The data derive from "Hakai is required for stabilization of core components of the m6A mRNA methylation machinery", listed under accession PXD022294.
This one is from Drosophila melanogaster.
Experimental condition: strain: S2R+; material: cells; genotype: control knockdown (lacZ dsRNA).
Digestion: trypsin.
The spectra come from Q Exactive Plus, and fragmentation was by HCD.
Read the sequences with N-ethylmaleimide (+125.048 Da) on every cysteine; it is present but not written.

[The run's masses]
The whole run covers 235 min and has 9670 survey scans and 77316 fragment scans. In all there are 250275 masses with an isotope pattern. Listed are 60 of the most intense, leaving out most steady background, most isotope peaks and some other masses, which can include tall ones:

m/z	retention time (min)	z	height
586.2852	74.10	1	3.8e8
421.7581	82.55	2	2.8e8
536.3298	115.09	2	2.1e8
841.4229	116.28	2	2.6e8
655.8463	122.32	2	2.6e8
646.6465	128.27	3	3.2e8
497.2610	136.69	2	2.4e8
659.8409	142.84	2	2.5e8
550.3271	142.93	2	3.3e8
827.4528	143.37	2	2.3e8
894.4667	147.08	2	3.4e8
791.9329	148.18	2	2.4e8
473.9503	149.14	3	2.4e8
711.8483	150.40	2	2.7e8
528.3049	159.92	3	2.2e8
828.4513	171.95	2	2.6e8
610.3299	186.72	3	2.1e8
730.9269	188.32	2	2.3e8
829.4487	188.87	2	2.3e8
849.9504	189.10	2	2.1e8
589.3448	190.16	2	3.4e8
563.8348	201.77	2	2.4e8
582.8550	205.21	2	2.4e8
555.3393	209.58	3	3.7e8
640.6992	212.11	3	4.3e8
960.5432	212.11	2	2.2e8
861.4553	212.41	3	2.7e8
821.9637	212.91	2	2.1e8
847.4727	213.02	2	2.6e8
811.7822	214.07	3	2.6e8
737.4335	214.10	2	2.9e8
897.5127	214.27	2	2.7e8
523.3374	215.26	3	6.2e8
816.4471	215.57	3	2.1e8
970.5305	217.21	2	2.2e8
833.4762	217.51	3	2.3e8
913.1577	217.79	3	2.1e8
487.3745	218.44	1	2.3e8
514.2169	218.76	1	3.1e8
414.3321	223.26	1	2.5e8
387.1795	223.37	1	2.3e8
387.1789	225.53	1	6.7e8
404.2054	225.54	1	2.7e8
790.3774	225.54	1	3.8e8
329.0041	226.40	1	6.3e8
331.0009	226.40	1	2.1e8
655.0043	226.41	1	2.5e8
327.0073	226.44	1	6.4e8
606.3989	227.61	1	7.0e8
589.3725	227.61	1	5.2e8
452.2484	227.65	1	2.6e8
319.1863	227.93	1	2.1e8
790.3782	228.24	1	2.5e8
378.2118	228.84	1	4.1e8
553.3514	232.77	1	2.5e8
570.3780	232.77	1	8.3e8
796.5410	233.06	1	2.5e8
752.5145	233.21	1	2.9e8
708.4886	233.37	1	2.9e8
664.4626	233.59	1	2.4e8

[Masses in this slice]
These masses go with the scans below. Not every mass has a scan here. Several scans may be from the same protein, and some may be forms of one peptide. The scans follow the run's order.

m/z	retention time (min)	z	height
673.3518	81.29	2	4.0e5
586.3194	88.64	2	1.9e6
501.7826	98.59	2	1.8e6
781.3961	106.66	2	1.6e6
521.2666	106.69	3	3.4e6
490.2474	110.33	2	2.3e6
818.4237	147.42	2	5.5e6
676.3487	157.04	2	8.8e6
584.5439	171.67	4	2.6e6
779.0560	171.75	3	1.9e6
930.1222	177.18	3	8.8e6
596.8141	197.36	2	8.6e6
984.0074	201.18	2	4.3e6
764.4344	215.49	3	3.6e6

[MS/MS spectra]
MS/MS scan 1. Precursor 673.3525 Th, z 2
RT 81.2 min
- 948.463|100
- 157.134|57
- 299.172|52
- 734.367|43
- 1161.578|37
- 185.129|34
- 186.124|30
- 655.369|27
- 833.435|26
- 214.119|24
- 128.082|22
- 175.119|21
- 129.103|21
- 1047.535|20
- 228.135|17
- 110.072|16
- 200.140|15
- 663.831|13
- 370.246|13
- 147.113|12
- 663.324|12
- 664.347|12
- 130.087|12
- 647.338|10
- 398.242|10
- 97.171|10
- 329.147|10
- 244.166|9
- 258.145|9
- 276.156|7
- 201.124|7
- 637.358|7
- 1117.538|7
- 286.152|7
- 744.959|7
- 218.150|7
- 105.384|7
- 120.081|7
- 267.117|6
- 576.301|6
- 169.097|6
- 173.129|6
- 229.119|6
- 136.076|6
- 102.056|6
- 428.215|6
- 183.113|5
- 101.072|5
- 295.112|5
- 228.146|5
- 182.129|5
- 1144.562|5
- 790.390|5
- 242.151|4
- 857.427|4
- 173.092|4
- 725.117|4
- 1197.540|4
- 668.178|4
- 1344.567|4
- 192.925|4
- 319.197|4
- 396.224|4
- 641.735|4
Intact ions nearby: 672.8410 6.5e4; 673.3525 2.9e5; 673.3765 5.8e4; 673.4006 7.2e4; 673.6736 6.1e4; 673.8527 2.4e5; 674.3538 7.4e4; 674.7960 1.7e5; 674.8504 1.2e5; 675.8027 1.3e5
Interpreted peaks: 147.113: y1, 218.150: y2, 319.197: y3, 576.301: y5, 647.338: y6, 734.367: y7, 833.435: y8, 948.463: y9, 1047.535: y10, 1161.578: y11, 185.129: b2, 299.172: b3, 398.242: b4, 129.103: y1-H2O, 130.087: y1-NH3, 200.140: y2-H2O, 201.124: y2-NH3, 1144.562: y11-NH3, 157.134: a2, 370.246: a4, 664.347: precursor-H2O++, 173.092: int TA, 186.124: int NV-CO, 214.119: int NV, 228.135: int IN, 258.145: int VSA, 329.147: int NVD, 428.215: int NVDV, 101.072: imm Q, 102.056: imm E
Sequences that fit:
1. AINVDVSAEQTAK, confident, 99%
Protein: RE04643p (CG5290, Q5U160)

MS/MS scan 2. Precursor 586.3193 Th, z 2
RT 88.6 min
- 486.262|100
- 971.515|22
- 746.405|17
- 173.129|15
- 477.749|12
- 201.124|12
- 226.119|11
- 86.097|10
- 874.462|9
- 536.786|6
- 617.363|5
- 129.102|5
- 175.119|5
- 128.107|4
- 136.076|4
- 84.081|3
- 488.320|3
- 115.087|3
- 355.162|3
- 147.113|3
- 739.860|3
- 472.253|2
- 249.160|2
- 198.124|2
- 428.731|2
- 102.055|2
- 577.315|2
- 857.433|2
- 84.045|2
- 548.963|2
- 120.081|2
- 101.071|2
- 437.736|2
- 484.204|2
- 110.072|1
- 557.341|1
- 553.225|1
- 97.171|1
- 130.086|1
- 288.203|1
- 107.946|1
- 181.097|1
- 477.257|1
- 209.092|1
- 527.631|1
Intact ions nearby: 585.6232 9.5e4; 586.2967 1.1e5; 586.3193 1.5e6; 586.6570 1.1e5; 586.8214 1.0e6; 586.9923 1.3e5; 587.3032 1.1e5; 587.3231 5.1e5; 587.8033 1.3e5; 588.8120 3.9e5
Interpreted peaks: 175.119: y1, 288.203: y2, 488.320: y4, 617.363: y5, 746.405: y6, 874.462: y7, 437.736: y7++, 971.515: y8, 486.262: y8++, 536.786: y9++, 201.124: b2, 857.433: y7-NH3, 428.731: y7-H2O++, 477.257: y8-H2O++, 477.749: y8-NH3++, 173.129: a2, 577.315: precursor-H2O++, 198.124: int PQ-CO, 226.119: int PQ, 355.162: int PQE, 484.204: int PQEE, 84.045: imm E-H2O, 86.097: imm L/I, 101.071: imm Q, 102.055: imm E
Sequences that fit:
1. VTPQEESILR, confident, 99%
Protein: LD36341p (Smg5, Q9V414)

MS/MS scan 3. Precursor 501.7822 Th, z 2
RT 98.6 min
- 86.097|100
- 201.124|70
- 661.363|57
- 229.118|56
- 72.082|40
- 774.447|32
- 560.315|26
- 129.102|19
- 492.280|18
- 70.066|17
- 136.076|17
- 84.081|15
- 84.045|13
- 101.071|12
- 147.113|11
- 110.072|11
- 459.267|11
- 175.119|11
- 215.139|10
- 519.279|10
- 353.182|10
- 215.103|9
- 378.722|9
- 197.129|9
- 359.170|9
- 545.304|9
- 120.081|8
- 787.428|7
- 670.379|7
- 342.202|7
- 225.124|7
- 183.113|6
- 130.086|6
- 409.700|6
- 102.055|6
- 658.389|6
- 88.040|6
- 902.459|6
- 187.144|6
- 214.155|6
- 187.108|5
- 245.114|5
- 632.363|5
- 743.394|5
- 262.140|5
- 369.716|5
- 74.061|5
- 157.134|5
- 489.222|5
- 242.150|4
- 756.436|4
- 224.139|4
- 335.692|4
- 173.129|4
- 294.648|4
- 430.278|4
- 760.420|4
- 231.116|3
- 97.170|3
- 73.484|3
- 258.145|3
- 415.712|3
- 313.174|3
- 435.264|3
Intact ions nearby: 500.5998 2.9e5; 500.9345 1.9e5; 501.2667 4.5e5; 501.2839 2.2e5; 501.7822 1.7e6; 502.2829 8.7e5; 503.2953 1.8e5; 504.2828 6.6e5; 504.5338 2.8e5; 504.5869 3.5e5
Interpreted peaks: 175.119: y1, 459.267: y4, 560.315: y5, 661.363: y6, 774.447: y7, 229.118: b2, 342.202: b3, 756.436: y7-H2O, 378.722: y7-H2O++, 435.264: y8-H2O++, 88.040: a1, 201.124: a2, 187.144: int LT-CO, 197.129: int LT-H2O, 215.139: int LT, 72.082: imm V, 74.061: imm T, 86.097: imm L/I
Sequences that fit:
1. DLLTTANVR, confident, 99%
Protein: LD36341p (Smg5, Q9V414)

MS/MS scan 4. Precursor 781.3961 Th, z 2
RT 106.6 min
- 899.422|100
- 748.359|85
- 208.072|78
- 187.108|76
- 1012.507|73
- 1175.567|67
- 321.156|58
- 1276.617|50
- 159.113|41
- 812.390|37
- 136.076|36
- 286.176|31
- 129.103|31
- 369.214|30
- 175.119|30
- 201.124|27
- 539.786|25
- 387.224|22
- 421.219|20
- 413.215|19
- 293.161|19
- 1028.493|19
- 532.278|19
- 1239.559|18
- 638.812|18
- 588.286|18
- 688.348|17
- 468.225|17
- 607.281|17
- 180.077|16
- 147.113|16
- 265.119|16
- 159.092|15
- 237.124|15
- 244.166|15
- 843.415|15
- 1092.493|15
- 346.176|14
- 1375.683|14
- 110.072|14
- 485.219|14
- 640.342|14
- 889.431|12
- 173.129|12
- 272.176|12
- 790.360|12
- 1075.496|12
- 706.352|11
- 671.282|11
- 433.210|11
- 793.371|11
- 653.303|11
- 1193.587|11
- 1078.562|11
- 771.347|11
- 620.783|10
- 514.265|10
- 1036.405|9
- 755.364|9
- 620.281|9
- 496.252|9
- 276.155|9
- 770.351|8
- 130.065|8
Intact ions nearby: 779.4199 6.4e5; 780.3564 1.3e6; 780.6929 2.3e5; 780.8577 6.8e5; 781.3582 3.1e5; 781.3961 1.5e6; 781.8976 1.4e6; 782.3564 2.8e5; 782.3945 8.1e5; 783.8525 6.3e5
Interpreted peaks: 147.113: y1, 276.155: y2, 413.215: y3, 640.342: y5, 755.364: y6, 812.390: y7, 899.422: y8, 1012.507: y9, 1175.567: y10, 588.286: y10++, 1276.617: y11, 638.812: y11++, 1375.683: y12, 688.348: y12++, 187.108: b2, 286.176: b3, 387.224: b4, 129.103: y1-H2O, 369.214: b4-H2O, 532.278: b5-H2O, 159.113: a2, 173.129: int VT-CO, 201.124: int VT, 237.124: int TY-CO, 265.119: int TY, 110.072: imm H, 136.076: imm Y
Sequences that fit:
1. SVVTYLSGDNLHEK, confident, 99%
Protein: LD36341p (Smg5, Q9V414)

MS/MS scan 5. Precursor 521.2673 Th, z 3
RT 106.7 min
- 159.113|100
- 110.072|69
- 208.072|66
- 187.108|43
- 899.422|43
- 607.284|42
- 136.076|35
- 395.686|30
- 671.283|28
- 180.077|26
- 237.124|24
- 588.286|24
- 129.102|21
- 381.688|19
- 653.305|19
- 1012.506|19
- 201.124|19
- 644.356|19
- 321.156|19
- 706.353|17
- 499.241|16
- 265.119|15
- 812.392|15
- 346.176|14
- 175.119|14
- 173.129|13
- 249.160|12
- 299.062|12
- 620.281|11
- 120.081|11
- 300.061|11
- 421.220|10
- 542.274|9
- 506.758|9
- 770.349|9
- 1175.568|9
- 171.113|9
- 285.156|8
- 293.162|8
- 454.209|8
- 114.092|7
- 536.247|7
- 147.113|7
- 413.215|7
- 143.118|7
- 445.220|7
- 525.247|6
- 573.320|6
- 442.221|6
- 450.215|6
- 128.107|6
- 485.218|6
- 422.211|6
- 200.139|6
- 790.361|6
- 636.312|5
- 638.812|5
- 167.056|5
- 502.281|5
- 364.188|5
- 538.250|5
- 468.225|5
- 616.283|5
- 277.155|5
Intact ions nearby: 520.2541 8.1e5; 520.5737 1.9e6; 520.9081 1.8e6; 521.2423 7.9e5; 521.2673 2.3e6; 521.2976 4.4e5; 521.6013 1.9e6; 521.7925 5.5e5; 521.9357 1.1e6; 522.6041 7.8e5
Same neutral mass as scan 4, at another charge and at about the same time. Shared peaks include scan 4's y1, y3, y7, y8, y9, y10, y10++ and y11++.
Interpreted peaks: 147.113: y1, 413.215: y3, 812.392: y7, 899.422: y8, 450.215: y8++, 1012.506: y9, 506.758: y9++, 1175.568: y10, 588.286: y10++, 638.812: y11++, 187.108: b2, 129.102: y1-H2O, 159.113: a2, 346.176: int VTY-H2O, 364.188: int VTY, 110.072: imm H, 136.076: imm Y
Sequences that fit:
1. SVVTYLSGDNLHEK, confident, 99%
Protein: LD36341p (Smg5, Q9V414)

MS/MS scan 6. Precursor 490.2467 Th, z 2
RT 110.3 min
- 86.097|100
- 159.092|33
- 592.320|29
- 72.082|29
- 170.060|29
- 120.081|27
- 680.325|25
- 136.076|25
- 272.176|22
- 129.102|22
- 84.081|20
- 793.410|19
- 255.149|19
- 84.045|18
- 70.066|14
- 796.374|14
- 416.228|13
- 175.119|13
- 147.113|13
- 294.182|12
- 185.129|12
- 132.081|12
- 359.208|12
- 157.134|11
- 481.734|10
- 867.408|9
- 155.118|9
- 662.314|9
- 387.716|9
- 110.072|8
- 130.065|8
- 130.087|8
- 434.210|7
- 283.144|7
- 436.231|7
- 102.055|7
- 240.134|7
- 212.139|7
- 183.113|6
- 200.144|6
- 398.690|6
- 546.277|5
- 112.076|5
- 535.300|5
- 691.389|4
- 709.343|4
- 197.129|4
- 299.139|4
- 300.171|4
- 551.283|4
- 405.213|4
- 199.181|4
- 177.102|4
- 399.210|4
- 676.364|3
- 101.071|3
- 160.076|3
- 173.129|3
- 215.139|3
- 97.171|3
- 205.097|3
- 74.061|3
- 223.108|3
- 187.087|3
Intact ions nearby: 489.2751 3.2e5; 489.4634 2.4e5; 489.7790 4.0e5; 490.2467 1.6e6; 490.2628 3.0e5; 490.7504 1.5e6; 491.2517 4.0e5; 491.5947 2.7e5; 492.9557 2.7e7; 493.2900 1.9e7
Interpreted peaks: 147.113: y1, 294.182: y2, 551.283: y4, 680.325: y5, 793.410: y6, 300.171: b2, 129.102: y1-H2O, 130.087: y1-NH3, 405.213: y3-H2O, 662.314: y5-H2O, 272.176: a2, 481.734: precursor-NH3++, 84.045: imm E-H2O, 84.081: imm K-NH3, 86.097: imm L/I, 101.071: imm Q, 102.055: imm E, 120.081: imm F, 159.092: imm W
Sequences that fit:
1. WLEQEFK, confident, 99%
Protein: LD36341p (Smg5, Q9V414)

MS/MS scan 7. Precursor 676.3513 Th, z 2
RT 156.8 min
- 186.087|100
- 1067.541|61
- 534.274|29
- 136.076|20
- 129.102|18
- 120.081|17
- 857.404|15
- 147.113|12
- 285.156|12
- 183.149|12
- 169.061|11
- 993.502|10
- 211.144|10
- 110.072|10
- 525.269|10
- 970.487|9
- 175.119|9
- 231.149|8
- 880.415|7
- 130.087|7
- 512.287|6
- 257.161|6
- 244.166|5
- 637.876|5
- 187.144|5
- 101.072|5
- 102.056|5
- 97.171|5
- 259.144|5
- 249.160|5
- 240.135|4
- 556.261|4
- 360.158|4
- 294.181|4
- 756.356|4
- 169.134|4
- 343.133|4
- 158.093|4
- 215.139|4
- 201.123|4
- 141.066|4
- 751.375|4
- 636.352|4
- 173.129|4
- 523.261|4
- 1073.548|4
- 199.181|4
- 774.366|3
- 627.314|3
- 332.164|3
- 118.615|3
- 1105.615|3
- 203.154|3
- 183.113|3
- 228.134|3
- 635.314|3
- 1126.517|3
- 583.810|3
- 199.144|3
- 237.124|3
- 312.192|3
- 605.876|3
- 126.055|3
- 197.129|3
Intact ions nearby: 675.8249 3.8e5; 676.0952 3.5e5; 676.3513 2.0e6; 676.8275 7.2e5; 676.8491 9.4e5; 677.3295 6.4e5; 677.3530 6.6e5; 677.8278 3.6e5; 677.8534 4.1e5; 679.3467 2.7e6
Interpreted peaks: 147.113: y1, 294.181: y2, 512.287: y4, 627.314: y5, 756.356: y6, 857.404: y7, 970.487: y8, 1067.541: y9, 534.274: y9++, 583.810: y10++, 186.087: b2, 285.156: b3, 129.102: y1-H2O, 130.087: y1-NH3, 525.269: y9-H2O++, 169.061: b2-NH3, 158.093: a2, 257.161: a3, 169.134: int VP-CO, 183.149: int PL-CO, 187.144: int LT-CO, 197.129: int VP, 211.144: int PL, 215.139: int LT, 312.192: int PLT, 556.261: int PLTED, 102.056: imm E, 120.081: imm F
Sequences that fit:
1. ANVPLTEDFAFK, confident, 99%
Protein: LD36341p (Smg5, Q9V414)

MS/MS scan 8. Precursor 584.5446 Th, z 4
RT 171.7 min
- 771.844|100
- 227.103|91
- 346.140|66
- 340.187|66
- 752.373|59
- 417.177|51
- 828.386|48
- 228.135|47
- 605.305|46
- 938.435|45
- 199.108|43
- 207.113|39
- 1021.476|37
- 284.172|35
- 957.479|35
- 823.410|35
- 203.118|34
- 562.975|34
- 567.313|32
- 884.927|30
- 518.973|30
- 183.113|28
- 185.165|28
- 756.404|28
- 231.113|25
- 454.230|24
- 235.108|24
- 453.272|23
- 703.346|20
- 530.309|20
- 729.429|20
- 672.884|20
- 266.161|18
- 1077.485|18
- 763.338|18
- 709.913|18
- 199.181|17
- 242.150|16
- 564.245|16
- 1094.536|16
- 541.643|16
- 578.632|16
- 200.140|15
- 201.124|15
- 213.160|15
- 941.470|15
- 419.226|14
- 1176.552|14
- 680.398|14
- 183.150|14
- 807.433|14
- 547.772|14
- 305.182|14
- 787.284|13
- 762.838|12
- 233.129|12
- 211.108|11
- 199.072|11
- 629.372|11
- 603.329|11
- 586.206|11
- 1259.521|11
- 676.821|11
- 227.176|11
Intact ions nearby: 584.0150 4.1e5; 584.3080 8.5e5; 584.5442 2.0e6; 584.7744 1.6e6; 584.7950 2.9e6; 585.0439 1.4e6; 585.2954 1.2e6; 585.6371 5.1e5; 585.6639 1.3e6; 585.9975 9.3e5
Interpreted peaks: 284.172: y2, 530.309: y4, 756.404: y6, 957.479: y8, 1094.536: y9, 547.772: y9++, 771.844: y12++, 828.386: y13++, 884.927: y14++, 941.470: y15++, 703.346: y17+++, 228.135: b2, 454.230: b4, 567.313: b5, 680.398: b6, 266.161: y2-H2O, 762.838: y12-H2O++, 211.108: b2-NH3, 200.140: a2, 340.187: int PEI, 453.272: int PEIL, 586.206: int GCYH, 763.338: y12-H2O++ M+1
Sequences that fit:
1. INPEILIGCYHSNPEFVHK, confident, 99%
Protein: LD36341p (Smg5, Q9V414)

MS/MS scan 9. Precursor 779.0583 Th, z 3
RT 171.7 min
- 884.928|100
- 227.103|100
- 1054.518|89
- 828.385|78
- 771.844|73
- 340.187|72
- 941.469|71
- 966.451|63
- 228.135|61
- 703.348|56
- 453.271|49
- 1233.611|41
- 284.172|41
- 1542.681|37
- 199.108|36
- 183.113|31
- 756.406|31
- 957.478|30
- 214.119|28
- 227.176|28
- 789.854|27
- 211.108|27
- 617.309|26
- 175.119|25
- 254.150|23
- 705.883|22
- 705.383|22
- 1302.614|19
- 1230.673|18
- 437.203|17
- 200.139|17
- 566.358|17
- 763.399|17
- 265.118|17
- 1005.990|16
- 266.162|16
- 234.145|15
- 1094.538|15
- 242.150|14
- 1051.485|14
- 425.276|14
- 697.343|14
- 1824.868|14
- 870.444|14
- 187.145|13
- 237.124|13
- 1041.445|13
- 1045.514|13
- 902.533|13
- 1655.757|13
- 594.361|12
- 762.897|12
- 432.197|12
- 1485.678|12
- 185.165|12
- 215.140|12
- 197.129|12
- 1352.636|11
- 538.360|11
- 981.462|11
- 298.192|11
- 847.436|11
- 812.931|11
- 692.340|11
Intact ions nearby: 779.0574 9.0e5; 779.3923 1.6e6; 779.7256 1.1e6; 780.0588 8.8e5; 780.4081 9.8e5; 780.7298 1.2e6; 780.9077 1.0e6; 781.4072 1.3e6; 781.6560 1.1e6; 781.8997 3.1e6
The same neutral mass as scan 8, in a different charge state and at about the same time. Shared peaks include that scan's y6, y8, y9, y12++, y13++, y14++, y15++ and y17+++.
Interpreted peaks: 284.172: y2, 756.406: y6, 870.444: y7, 957.478: y8, 1094.538: y9, 1542.681: y12, 771.844: y12++, 1655.757: y13, 828.385: y13++, 884.928: y14++, 941.469: y15++, 1005.990: y16++, 1054.518: y17++, 703.348: y17+++, 228.135: b2, 266.162: y2-H2O, 1045.514: y17-H2O++, 211.108: b2-NH3, 437.203: b4-NH3, 200.139: a2, 199.108: int PE-CO, 227.103: int PE, 227.176: int IL, 340.187: int PEI, 453.271: int PEIL, 566.358: int PEILI
Sequences that fit:
1. INPEILIGCYHSNPEFVHK, confident, 99%
Protein: LD36341p (Smg5, Q9V414)

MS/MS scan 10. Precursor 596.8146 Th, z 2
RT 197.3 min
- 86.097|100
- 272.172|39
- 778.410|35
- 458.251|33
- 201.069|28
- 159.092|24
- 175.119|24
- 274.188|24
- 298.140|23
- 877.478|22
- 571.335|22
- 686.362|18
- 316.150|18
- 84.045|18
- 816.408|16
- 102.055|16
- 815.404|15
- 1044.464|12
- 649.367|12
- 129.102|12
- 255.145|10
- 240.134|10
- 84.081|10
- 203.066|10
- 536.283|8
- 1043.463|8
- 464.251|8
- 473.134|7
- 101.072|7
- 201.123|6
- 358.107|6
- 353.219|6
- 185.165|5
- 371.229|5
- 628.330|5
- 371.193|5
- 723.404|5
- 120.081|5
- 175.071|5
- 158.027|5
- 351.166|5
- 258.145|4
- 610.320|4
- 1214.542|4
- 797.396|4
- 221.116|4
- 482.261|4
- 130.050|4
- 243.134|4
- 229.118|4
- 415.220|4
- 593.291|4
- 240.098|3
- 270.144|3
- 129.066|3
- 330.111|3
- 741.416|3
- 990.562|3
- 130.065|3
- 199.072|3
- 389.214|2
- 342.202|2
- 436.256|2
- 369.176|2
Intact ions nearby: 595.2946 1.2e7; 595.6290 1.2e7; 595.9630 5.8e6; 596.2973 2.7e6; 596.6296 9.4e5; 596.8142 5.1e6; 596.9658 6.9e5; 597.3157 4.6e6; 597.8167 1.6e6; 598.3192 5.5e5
Interpreted peaks: 175.119: y1, 274.188: y2, 389.214: y3, 536.283: y4, 649.367: y5, 778.410: y6, 877.478: y7, 990.562: y8, 203.066: b2, 316.150: b3, 415.220: b4, 298.140: b3-H2O, 175.071: a2, 201.123: int SL, 229.118: int VE, 243.134: int EL, 342.202: int LVE, 84.045: imm E-H2O, 86.097: imm L/I, 102.055: imm E, 120.081: imm F
Sequences that fit:
1. DSLVELFDVR, confident, 99%
Protein: LD36341p (Smg5, Q9V414)
Another precursor seems to contribute: EKLEQLCEDLWPR/3 at m/z 595.29, with 258.145: b2, 272.172: y2, 371.229: b3, 458.251: y3, 571.335: y4, 628.330: b5, 686.362: y5, 741.416: b6, 815.404: y6, 1043.463: y7

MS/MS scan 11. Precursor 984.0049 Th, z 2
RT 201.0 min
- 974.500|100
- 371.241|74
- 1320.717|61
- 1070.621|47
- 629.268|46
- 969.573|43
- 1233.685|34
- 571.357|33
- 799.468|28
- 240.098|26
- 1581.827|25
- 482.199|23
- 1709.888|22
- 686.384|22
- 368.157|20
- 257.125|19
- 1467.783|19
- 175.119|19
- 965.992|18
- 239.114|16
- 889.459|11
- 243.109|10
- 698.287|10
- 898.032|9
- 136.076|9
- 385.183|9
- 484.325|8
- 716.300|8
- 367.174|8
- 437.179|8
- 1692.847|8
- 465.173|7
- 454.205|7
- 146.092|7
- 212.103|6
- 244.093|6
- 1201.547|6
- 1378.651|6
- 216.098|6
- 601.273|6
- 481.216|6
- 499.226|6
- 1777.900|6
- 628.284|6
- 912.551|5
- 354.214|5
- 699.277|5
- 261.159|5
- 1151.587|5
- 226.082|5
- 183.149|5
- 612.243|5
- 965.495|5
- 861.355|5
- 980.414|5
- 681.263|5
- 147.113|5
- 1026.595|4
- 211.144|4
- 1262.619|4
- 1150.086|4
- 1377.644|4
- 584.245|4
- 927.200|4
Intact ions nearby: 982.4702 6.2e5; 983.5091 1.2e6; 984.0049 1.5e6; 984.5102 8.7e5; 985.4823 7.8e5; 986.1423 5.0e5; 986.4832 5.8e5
Interpreted peaks: 175.119: y1, 371.241: y3, 484.325: y4, 571.357: y5, 686.384: y6, 799.468: y7, 912.551: y8, 969.573: y9, 1070.621: y10, 1233.685: y11, 1320.717: y12, 1467.783: y13, 1581.827: y14, 1709.888: y15, 257.125: b2, 385.183: b3, 499.226: b4, 354.214: y3-NH3, 239.114: b2-H2O, 240.098: b2-NH3, 367.174: b3-H2O, 368.157: b3-NH3, 481.216: b4-H2O, 482.199: b4-NH3, 628.284: b5-H2O, 629.268: b5-NH3, 716.300: b6-NH3, 980.414: b8-NH3, 1262.619: b11-H2O, 1377.644: b12-H2O, 974.500: precursor-H2O++, 183.149: int IP-CO, 211.144: int IP, 243.109: int QN, 136.076: imm Y, 1378.651: b12-H2O M+1
Sequences that fit:
1. QQQNFSYTGILDSIPVR as its M+1 isotope, confident, 99%
Protein: LD36341p (Smg5, Q9V414)

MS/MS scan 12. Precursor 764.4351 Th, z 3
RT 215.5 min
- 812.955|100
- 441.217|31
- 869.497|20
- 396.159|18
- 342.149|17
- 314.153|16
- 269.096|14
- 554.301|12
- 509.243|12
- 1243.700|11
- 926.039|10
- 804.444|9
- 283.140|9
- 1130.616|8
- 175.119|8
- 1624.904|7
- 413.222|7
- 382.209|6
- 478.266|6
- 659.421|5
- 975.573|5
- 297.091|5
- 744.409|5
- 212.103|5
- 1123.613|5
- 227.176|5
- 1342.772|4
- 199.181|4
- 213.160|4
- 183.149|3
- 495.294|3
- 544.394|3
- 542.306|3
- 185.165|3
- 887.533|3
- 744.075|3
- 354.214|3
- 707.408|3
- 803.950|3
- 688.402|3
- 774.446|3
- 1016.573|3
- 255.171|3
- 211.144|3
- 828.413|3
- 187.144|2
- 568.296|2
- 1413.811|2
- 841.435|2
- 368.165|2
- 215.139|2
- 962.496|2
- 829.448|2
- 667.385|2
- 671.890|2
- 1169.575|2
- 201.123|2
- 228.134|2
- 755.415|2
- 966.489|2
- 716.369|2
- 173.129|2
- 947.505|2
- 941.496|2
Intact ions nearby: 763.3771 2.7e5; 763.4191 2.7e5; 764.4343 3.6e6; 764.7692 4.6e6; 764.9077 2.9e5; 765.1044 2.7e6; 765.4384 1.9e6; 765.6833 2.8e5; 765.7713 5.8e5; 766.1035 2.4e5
Interpreted peaks: 175.119: y1, 544.394: y4, 659.421: y5, 774.446: y6, 887.533: y7, 1016.573: y8, 1130.616: y9, 1243.700: y10, 1342.772: y11, 671.890: y11++, 1413.811: y12, 707.408: y12++, 1624.904: y14, 812.955: y14++, 869.497: y15++, 926.039: y16++, 975.573: y17++, 342.149: b2, 441.217: b3, 554.301: b4, 667.385: b5, 803.950: y14-H2O++, 804.444: y14-NH3++, 314.153: a2, 413.222: a3, 183.149: int IP-CO, 185.165: int IV-CO, 199.181: int LI-CO, 211.144: int IP, 212.103: int PN, 213.160: int IV, 227.176: int LI, 228.134: int LN, 283.140: int PNA, 382.209: int PNAV, 495.294: int PNAVL
Sequences that fit:
1. CIVLIPNAVLNELDDLKKR, fairly confident, 90%
Protein: LD36341p (Smg5, Q9V414)

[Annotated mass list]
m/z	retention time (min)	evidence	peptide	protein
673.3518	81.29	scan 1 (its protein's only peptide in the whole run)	AINVDVSAEQTAK	RE04643p (Q5U160) (rests on one peptide)
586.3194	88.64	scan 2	VTPQEESILR	Smg5
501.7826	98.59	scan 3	DLLTTANVR	Smg5
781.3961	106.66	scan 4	SVVTYLSGDNLHEK	Smg5
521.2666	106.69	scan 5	SVVTYLSGDNLHEK	Smg5
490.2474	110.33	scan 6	WLEQEFK	Smg5
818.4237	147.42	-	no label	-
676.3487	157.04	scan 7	ANVPLTEDFAFK	Smg5
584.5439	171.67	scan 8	INPEILIGCYHSNPEFVHK	Smg5
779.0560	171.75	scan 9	INPEILIGCYHSNPEFVHK	Smg5
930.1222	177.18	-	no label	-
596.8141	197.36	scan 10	DSLVELFDVR	Smg5
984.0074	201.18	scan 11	QQQNFSYTGILDSIPVR as its M+1 isotope	Smg5
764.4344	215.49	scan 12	CIVLIPNAVLNELDDLKKR	Smg5

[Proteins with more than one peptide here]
- Scans 2, 3, 4, 5, 6, 7, 8, 9, 10, 11 and 12: 9 peptides of LD36341p (Smg5, Q9V414). These scans cover residues 722-740, 762-792, 814-823, 1037-1055, 1065-1071, 1129-1142 and 1145-1161 of its 1177 residues.